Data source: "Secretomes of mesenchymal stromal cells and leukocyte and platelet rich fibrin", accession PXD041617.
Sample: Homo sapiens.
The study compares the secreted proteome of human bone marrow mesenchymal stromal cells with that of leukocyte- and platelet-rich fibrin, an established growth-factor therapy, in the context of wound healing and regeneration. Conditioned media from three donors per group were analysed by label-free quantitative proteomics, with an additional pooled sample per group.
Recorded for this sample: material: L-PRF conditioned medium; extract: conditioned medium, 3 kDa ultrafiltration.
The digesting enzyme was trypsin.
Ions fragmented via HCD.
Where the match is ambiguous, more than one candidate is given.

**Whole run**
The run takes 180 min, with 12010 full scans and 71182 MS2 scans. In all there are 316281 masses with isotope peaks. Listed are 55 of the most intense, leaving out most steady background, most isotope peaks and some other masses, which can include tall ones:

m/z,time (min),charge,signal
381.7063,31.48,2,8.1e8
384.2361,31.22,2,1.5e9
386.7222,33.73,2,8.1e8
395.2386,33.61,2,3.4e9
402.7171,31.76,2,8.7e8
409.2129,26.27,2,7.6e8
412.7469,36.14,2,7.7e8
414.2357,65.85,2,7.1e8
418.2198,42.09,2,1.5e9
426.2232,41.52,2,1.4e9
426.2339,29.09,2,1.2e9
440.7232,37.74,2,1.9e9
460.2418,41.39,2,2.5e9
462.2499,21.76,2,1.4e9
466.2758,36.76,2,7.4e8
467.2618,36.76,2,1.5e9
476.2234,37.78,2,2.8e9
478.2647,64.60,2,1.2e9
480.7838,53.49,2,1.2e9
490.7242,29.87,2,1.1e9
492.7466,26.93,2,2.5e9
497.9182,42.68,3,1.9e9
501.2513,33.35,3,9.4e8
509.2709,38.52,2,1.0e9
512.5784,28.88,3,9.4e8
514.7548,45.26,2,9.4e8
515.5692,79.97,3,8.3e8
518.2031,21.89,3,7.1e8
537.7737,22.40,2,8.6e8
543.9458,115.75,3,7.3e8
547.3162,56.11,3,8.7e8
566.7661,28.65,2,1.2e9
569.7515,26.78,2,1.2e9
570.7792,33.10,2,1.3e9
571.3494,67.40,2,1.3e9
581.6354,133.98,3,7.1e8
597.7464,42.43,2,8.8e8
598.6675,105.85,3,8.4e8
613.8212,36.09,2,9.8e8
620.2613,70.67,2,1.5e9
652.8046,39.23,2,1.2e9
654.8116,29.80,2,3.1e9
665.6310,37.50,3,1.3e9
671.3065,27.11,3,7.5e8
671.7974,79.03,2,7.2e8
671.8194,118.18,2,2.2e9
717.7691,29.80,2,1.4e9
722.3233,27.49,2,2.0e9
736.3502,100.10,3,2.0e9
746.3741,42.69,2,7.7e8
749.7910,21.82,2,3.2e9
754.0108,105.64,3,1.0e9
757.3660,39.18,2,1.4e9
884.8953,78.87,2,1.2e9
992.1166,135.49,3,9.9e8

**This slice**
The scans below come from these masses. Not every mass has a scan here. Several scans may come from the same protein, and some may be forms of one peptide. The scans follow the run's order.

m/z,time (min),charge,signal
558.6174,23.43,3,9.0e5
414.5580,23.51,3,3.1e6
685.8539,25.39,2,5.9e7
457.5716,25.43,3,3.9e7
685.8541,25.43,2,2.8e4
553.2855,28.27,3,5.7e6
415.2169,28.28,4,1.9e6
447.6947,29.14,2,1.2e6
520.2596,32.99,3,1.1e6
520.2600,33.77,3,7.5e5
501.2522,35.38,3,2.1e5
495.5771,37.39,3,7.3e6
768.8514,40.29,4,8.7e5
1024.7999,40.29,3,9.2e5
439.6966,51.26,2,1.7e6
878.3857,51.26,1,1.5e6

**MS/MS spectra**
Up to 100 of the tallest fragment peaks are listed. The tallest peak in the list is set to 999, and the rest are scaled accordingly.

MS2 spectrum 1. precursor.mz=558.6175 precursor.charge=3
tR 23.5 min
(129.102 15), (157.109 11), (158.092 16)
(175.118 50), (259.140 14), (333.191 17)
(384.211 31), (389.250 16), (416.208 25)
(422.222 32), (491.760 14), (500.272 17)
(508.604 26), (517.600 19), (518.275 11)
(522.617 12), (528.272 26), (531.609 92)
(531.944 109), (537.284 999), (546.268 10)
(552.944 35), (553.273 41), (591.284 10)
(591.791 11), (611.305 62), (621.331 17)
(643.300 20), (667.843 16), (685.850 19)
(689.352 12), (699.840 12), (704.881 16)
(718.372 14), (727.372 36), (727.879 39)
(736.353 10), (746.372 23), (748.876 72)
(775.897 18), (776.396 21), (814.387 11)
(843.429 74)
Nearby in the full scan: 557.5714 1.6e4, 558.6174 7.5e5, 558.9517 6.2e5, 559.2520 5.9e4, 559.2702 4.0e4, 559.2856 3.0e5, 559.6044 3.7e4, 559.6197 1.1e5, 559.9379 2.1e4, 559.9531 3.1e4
Ion assignments:
537.28	prec-CH4SO³⁺
843.43	y8
175.12	y1
552.94	prec-NH3³⁺
422.22	y8²⁺
416.21	b6²⁺
746.37	y7
643.30	b11²⁺
685.85	y12²⁺
621.33	y11²⁺
500.27	y9²⁺
389.25	y3
158.09	y1-NH3
491.76	y9-NH3²⁺
259.14	y2-NH3
699.84	b12²⁺
689.35	y6
814.39	b6-NH3
518.28	a4
157.11	y1-H2O
546.27	b4
Possible identities:
1. RM(+15.99)ELERPGGNEITR | 0.99
Protein: Fibrinogen alpha chain (FGA, P02671)

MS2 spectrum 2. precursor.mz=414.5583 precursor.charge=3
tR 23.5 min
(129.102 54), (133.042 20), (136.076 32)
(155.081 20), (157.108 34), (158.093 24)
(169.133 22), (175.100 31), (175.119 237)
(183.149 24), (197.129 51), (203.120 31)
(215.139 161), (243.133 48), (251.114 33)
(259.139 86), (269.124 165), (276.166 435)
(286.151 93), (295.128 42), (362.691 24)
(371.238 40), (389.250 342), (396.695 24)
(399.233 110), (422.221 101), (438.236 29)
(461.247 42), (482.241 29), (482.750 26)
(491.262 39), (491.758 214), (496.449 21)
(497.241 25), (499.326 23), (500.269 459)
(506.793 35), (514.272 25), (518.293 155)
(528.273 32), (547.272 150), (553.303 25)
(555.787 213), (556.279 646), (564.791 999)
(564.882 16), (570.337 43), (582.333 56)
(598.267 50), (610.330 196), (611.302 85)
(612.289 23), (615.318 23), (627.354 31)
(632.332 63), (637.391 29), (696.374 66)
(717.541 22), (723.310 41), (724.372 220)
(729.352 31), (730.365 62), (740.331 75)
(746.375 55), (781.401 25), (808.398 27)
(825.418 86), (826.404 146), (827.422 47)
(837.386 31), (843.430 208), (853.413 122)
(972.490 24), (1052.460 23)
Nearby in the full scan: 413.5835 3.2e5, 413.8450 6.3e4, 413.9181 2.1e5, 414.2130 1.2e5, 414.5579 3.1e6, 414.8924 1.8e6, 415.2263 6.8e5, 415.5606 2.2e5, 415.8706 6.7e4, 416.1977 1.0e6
Relative to scan 1, this peptide measures about 432.18 Da lighter. Recurring here: that scan's y1, y3, y7, y8, y8²⁺ and y9²⁺.
Ion assignments:
564.79	y10²⁺
556.28	y10-NH3²⁺
500.27	y9²⁺
276.17	y2
389.25	y3
175.12	y1
724.37	b7
491.76	y9-NH3²⁺
555.79	y10-H2O²⁺
843.43	y8
610.33	b6
215.14	a2
518.29	y4
826.40	y8-NH3
853.41	b8
399.23	b3
422.22	y8²⁺
286.15	int(ER)
259.14	y2-NH3
825.42	y8-H2O
696.37	a7
632.33	y5
582.33	a6
746.38	y7
243.13	b2
371.24	a3
491.26	y9-H2O²⁺
157.11	y1-H2O
729.35	y7-NH3
553.30	b5
158.09	y1-NH3
362.69	b7²⁺
155.08	int(PG)
Possible identities:
1. LERPGGNEITR | 0.99
Protein: Fibrinogen alpha chain (FGA, P02671)

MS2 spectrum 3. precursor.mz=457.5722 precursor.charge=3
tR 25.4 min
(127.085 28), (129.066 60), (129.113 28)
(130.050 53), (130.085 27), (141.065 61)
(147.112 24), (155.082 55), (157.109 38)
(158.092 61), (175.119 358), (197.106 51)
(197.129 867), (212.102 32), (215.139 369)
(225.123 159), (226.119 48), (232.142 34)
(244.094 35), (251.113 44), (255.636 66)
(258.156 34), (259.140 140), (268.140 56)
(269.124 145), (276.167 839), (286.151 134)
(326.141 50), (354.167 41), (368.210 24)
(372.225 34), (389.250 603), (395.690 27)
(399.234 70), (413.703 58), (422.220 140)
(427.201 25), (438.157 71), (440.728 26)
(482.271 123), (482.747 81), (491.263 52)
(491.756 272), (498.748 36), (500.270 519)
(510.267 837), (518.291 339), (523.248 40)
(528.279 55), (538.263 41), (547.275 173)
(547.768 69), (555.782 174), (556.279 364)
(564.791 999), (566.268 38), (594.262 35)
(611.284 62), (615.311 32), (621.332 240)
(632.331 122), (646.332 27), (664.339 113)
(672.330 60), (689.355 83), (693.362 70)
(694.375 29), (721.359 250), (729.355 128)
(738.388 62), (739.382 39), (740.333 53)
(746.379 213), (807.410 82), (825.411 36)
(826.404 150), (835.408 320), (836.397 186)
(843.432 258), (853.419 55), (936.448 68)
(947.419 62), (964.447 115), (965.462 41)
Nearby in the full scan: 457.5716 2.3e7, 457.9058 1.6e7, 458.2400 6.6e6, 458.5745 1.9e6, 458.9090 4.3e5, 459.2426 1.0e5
Against scan 2, this peptide measures about 129.04 Da heavier. Shared peaks include that scan's y3, y4, y5, y7, y8, y8²⁺, y9²⁺ and y10²⁺. Moved by the same mass: that scan's b3 to 528.28 (b4 here), b7 to 853.42 (b8 here).
Ion assignments:
564.79	y10²⁺
276.17	y2
510.27	b4-H2O
389.25	y3
500.27	y9²⁺
215.14	a2
556.28	y10-NH3²⁺
175.12	y1
518.29	y4
835.41	b8-H2O
491.76	y9-NH3²⁺
843.43	y8
721.36	b7-H2O
621.33	y11²⁺
746.38	y7
836.40	b8-NH3
555.78	y10-H2O²⁺
225.12	b2-H2O
826.40	y8-NH3
259.14	y2-NH3
422.22	y8²⁺
286.15	int(ER)
729.36	y7-NH3
632.33	y5
964.45	b9-H2O
664.34	b6-H2O
689.36	y6
399.23	int(LER)
255.64	b4-H2O²⁺
158.09	y1-NH3
672.33	y6-NH3
413.70	y8-NH3²⁺
268.14	int(ER-H2O)
853.42	b8
155.08	int(PG)
528.28	b4
491.26	y9-H2O²⁺
354.17	b3-H2O
157.11	y1-H2O
244.09	int(NE)
372.23	y3-NH3
258.16	y2-H2O
212.10	int(PGG)
615.31	y5-NH3
127.09	int(PG-CO)
129.11	imm(R)
Possible identities:
1. ELERPGGNEITR | 0.99
Protein: Fibrinogen alpha chain (FGA, P02671)

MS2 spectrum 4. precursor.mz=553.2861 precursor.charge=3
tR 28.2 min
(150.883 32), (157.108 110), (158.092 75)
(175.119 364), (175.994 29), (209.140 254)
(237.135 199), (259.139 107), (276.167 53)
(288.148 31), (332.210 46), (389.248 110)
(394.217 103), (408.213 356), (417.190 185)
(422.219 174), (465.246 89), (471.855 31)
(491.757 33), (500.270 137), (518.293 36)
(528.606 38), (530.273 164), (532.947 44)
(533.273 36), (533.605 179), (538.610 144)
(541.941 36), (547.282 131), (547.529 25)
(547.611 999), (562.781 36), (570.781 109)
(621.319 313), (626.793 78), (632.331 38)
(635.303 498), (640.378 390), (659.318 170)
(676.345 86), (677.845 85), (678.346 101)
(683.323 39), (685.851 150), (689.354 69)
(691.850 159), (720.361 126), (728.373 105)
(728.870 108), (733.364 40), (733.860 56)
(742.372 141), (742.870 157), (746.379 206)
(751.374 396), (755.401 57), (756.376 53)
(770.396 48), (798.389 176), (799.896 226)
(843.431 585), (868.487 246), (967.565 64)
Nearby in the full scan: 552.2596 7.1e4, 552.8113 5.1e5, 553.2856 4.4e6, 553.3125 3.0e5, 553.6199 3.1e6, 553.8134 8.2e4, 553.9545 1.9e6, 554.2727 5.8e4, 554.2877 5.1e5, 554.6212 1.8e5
Relative to scan 1, the neutral mass is about 15.99 Da lighter. Shared peaks include scan 1's y1, y3, y6, y7, y8, y8²⁺, y9²⁺ and y12²⁺. Shifted by that mass, divided by the ion's charge: that scan's b4 to 530.27, b6²⁺ to 408.21, b11²⁺ to 635.30, b12²⁺ to 691.85.
Ion assignments:
547.61	prec-NH3³⁺
843.43	y8
635.30	b11²⁺
751.37	y13²⁺
175.12	y1
408.21	b6²⁺
746.38	y7
417.19	b3
798.39	b6-NH3
422.22	y8²⁺
659.32	b5
530.27	b4
691.85	b12²⁺
742.87	b13²⁺ isotope
685.85	y12²⁺
742.37	b13²⁺
500.27	y9²⁺
547.28	prec-H2O³⁺
389.25	y3
157.11	y1-H2O
570.78	b10²⁺
259.14	y2-NH3
728.37	y7-H2O
626.79	b11-NH3²⁺
158.09	y1-NH3
689.35	y6
733.86	b13-NH3²⁺
276.17	y2
733.36	b13-H2O²⁺
632.33	y5
518.29	y4
491.76	y9-NH3²⁺
288.15	b2
Possible identities:
1. RMELERPGGNEITR | 0.99
Protein: Fibrinogen alpha chain (FGA, P02671)

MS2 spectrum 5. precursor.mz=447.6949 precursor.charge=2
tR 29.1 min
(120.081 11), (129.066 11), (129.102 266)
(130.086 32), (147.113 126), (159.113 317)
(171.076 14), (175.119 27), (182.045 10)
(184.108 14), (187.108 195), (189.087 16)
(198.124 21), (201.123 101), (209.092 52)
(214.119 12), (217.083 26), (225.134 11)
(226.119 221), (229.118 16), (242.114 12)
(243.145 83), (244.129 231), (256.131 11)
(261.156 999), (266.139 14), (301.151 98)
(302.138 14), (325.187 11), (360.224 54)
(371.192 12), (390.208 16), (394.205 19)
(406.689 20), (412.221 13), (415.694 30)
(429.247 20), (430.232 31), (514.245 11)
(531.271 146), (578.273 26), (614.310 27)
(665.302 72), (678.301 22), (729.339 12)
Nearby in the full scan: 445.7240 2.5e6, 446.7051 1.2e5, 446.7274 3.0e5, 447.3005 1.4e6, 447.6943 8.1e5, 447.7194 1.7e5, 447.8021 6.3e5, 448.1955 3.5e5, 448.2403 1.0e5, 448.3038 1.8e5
Ion assignments:
531.27	y4
415.69	prec-CH4SO²⁺
614.31	y5-CH4SO
175.12	y1
217.08	b2
678.30	y5
189.09	a2
266.14	y4²⁺
729.34	y6-CH4SO
514.25	y4-NH3
Possible identities:
1. TDM(+15.99)PQMR | 0.45
2. something else | 0.55
Protein: Fibrinogen alpha chain (FGA, P02671), if the peptide is right

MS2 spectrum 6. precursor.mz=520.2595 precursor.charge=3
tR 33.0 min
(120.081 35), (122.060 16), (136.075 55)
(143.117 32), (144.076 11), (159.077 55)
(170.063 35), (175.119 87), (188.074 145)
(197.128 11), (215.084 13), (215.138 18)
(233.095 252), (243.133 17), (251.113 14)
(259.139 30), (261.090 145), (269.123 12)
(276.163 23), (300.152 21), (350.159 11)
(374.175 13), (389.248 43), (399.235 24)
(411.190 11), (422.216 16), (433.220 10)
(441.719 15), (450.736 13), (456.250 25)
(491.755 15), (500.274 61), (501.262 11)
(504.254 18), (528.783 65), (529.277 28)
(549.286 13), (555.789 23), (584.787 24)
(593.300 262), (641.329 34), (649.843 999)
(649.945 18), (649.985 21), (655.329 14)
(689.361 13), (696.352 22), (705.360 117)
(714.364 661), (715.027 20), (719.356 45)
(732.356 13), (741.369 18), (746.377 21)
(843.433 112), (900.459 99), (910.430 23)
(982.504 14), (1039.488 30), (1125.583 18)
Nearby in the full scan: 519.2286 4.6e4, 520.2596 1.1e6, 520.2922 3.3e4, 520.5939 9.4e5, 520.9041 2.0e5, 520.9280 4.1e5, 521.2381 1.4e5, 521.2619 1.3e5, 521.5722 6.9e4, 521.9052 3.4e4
Compared with scan 4, this peptide measures about 99.08 Da lighter. The peaks in common include that scan's y1, y2, y3, y6, y7, y8, y8²⁺ and y9²⁺.
Ion assignments:
649.84	y11²⁺
714.36	y12²⁺
593.30	y10²⁺
233.10	a2
261.09	b2
705.36	y12-H2O²⁺
843.43	y8
175.12	y1
500.27	y9²⁺
389.25	y3
641.33	y11-NH3²⁺
259.14	y2-NH3
584.79	y10-NH3²⁺
276.16	y2
300.15	int(LE(+57.02))
746.38	y7
215.14	int(IT)
243.13	int(EL)
422.22	y8²⁺
491.76	y9-NH3²⁺
982.50	y9-NH3
374.18	b3
689.36	y6
350.16	b5-NH3²⁺
501.26	y4-NH3
197.13	int(IT-H2O)
Possible identities:
1. MELE(+57.02)RPGGNEITR | 0.70
2. something else | 0.30
Protein: Fibrinogen alpha chain (FGA, P02671), if the peptide is right

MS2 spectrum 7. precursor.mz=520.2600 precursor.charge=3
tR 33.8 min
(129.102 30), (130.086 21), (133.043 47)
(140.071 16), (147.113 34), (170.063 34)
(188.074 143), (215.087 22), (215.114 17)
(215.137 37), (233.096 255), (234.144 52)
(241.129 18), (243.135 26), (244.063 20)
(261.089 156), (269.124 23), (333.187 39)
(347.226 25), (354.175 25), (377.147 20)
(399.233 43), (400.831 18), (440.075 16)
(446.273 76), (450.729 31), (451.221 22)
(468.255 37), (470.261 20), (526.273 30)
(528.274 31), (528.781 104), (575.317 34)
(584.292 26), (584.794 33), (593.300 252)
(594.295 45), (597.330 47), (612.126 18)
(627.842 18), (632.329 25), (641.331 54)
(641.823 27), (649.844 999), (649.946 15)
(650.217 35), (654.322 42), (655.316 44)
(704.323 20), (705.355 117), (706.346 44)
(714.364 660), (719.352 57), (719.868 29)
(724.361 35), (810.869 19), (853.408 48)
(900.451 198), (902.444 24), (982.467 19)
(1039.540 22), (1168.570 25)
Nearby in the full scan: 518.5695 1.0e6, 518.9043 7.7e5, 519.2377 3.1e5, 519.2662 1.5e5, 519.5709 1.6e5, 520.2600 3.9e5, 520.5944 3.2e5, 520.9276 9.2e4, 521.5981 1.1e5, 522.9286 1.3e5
Ion assignments: nothing assigned
Possible identities: no reliable match

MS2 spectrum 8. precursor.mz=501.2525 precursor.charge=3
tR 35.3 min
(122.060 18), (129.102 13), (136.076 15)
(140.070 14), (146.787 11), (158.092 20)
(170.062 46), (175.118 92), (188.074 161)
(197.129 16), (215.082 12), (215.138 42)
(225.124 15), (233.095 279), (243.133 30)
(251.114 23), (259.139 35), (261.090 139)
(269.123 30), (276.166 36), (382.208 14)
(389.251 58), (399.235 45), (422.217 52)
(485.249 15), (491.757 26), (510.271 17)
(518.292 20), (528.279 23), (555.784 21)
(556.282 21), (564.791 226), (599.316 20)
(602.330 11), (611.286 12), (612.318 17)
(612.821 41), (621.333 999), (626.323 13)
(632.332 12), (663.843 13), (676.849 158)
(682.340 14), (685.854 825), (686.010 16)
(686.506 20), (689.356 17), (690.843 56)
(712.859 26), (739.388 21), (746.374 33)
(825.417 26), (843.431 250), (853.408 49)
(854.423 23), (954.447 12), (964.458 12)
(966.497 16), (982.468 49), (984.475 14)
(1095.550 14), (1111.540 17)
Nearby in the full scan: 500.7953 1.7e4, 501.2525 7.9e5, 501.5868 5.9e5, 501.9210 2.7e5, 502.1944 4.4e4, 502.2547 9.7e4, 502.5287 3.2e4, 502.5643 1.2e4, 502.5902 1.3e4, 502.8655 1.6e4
Against scan 3, the neutral mass is about 131.04 Da heavier. Shared peaks include scan 3's y4, y5, y6, y7, y8, y8²⁺, y10²⁺ and y11²⁺.
Ion assignments:
621.33	y11²⁺
685.85	y12²⁺
233.10	a2
843.43	y8
564.79	y10²⁺
676.85	y12-H2O²⁺
261.09	b2
175.12	y1
389.25	y3
422.22	y8²⁺
399.24	int(LER)
215.14	int(IT)
612.82	y11-NH3²⁺
276.17	y2
259.14	y2-NH3
746.37	y7
243.13	int(EL)
825.42	y8-H2O
491.76	y9-NH3²⁺
528.28	int(ELER)
556.28	y10-NH3²⁺
555.78	y10-H2O²⁺
518.29	y4
158.09	y1-NH3
689.36	y6
1111.54	y10-NH3
197.13	int(IT-H2O)
225.12	int(EL-H2O)
632.33	y5
Possible identities:
1. MELERPGGNEITR | 0.99
Protein: Fibrinogen alpha chain (FGA, P02671)

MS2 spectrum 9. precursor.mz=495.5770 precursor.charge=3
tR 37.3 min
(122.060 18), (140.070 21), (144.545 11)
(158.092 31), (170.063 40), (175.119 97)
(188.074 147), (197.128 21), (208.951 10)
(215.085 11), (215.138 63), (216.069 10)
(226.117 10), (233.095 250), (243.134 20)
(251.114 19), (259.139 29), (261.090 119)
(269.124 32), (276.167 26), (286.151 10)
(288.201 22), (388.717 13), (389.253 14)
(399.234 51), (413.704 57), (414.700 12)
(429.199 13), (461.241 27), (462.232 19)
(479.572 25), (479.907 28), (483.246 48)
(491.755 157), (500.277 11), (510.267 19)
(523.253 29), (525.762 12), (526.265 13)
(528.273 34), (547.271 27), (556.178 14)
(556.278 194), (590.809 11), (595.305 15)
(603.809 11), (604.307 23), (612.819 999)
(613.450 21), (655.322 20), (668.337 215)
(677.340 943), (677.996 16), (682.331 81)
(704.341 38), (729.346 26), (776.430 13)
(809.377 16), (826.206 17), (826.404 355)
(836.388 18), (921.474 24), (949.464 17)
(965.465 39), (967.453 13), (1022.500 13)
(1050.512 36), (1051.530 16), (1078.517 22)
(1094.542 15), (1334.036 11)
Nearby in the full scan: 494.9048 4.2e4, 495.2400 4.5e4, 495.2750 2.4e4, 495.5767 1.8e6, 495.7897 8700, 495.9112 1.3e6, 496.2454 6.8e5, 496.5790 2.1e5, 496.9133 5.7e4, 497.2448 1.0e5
Against scan 8, this peptide measures about 17.03 Da lighter. Shared peaks include scan 8's b2, y1, y2 and y3. Moved by the same mass, divided by the ion's charge: that scan's y7 to 729.35, y8 to 826.40, y8²⁺ to 413.70, y10²⁺ to 556.28, y11²⁺ to 612.82.
Ion assignments:
612.82	y11²⁺
677.34	y12²⁺
826.40	y8
233.10	a2
668.34	y12-H2O²⁺
556.28	y10²⁺
491.76	y9²⁺
261.09	b2
175.12	y1
215.14	int(IT)
413.70	y8²⁺
399.23	int(LER)
483.25	y9-NH3²⁺
528.27	int(ELER)
158.09	y1-NH3
259.14	y2-NH3
547.27	y10-H2O²⁺
276.17	y2
729.35	y7
604.31	y11-NH3²⁺
197.13	int(IT-H2O)
243.13	int(EL)
809.38	y8-NH3
389.25	y3
603.81	y11-H2O²⁺
500.28	y4-H2O
286.15	int(ER)
Possible identities:
1. MELERPGGN(-17.03)EITR | 0.70
2. something else | 0.30
Protein: Fibrinogen alpha chain (FGA, P02671), if the peptide is right

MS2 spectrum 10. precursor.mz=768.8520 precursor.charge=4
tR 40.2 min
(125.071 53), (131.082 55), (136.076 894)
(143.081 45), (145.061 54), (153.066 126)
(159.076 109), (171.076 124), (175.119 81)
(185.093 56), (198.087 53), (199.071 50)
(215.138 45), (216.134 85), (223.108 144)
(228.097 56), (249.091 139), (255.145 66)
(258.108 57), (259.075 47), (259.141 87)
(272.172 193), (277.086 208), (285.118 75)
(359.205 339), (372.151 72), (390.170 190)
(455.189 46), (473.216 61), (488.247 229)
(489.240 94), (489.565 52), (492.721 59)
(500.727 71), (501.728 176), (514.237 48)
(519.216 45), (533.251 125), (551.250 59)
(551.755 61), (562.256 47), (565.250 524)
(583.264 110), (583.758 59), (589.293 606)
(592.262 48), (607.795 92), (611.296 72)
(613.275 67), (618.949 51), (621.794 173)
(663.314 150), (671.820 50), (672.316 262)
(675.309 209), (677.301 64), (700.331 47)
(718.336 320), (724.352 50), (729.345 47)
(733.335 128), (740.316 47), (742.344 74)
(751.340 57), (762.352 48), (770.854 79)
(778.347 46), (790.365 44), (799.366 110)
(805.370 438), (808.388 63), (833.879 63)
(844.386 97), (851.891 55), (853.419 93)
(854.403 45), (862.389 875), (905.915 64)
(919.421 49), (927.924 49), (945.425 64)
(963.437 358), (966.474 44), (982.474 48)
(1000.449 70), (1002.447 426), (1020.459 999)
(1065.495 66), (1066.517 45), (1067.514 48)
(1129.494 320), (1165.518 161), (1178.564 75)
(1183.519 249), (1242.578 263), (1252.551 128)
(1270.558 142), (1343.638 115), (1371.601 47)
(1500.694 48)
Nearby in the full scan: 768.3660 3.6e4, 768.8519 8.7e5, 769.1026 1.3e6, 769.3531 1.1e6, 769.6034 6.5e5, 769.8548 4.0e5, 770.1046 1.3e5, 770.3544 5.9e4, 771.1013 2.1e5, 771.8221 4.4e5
Ion assignments:
1020.46	y10
136.08	imm(Y)
862.39	y8
589.29	y5
565.25	b10²⁺
805.37	y7
1002.45	y10-H2O
963.44	y9
359.21	y3
718.34	y6
1129.49	b10
1242.58	b11
672.32	b12²⁺
1183.52	y11
488.25	y4
675.31	b5
277.09	b2
272.17	y2
390.17	b3
501.73	y10-H2O²⁺
621.79	b11²⁺
1165.52	y11-H2O
663.31	b12-H2O²⁺
1270.56	y12
249.09	a2
1252.55	y12-H2O
1343.64	b12
583.26	y11-H2O²⁺
159.08	int(GT)
844.39	y8-H2O
175.12	y1
500.73	b9²⁺
1000.45	b9
613.28	b11-NH3²⁺
1065.50	b10-CH4SO
255.15	y2-NH3
677.30	y13-H2O²⁺
945.43	y9-H2O
473.22	y9-H2O²⁺
185.09	int(SP)
131.08	int(GT-CO)
145.06	int(GS)
592.26	y11²⁺
1371.60	y13
259.08	b2-H2O
700.33	y6-H2O
455.19	int(PGGNE)
519.22	b4
215.14	int(IT)
Possible identities:
1. M(+15.99)ELERPGGNEITRGGSTSYGTGSETESPR at M+1 | 0.90
Protein: Fibrinogen alpha chain (FGA, P02671)

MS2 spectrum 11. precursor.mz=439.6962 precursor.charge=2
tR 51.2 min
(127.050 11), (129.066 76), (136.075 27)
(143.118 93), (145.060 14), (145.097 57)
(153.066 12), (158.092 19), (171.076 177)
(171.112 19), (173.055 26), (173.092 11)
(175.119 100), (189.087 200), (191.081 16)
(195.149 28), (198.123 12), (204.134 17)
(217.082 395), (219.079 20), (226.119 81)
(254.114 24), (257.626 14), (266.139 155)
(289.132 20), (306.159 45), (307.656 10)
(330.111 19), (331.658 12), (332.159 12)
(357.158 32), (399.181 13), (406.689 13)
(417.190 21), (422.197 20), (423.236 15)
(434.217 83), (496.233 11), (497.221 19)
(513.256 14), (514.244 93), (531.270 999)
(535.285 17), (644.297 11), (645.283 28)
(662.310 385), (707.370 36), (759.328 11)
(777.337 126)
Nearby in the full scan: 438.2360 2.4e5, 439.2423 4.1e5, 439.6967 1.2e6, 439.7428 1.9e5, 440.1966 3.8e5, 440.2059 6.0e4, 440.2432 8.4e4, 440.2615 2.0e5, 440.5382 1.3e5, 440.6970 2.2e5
Ion assignments:
531.27	y4
217.08	b2
662.31	y5
189.09	a2
266.14	y4²⁺
777.34	y6
175.12	y1
514.24	y4-NH3
434.22	y3
226.12	int(PQ)
306.16	y2
357.16	int(MPQ)
645.28	y5-NH3
417.19	y3-NH3
289.13	y2-NH3
330.11	b3-H2O
158.09	y1-NH3
513.26	y4-H2O
257.63	y4-NH3²⁺
331.66	y5²⁺
198.12	int(PQ-CO)
759.33	y6-H2O
Possible identities:
1. TDMPQMR | 0.99
Protein: Fibrinogen alpha chain (FGA, P02671)

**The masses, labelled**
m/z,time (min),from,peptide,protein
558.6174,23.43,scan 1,RM(+15.99)ELERPGGNEITR,FGA
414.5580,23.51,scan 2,LERPGGNEITR,FGA
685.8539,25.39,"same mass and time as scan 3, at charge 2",ELERPGGNEITR,FGA
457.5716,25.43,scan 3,ELERPGGNEITR,FGA
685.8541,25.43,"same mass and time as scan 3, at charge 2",ELERPGGNEITR,FGA
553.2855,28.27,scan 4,RMELERPGGNEITR,FGA
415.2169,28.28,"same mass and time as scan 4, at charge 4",RMELERPGGNEITR,FGA
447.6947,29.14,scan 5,TDM(+15.99)PQMR (only a guess),"FGA, if the peptide is right"
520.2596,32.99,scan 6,MELE(+57.02)RPGGNEITR (uncertain),"FGA, if the peptide is right"
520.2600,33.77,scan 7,unlabelled,-
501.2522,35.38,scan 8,MELERPGGNEITR,FGA
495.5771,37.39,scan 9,MELERPGGN(-17.03)EITR (uncertain),"FGA, if the peptide is right"
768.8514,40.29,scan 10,M(+15.99)ELERPGGNEITRGGSTSYGTGSETESPR at M+1,FGA
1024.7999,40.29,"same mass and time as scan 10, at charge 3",M(+15.99)ELERPGGNEITRGGSTSYGTGSETESPR at M+1,FGA
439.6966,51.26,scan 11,TDMPQMR,FGA
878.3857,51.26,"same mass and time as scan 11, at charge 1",TDMPQMR,FGA

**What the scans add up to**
- Scans 1, 2, 3, 4, 8, 10 and 11: 6 peptides of Fibrinogen alpha chain (FGA, P02671). These scans cover residues 252-287 of its 866 residues. Scans 5, 6 and 9 may belong here too.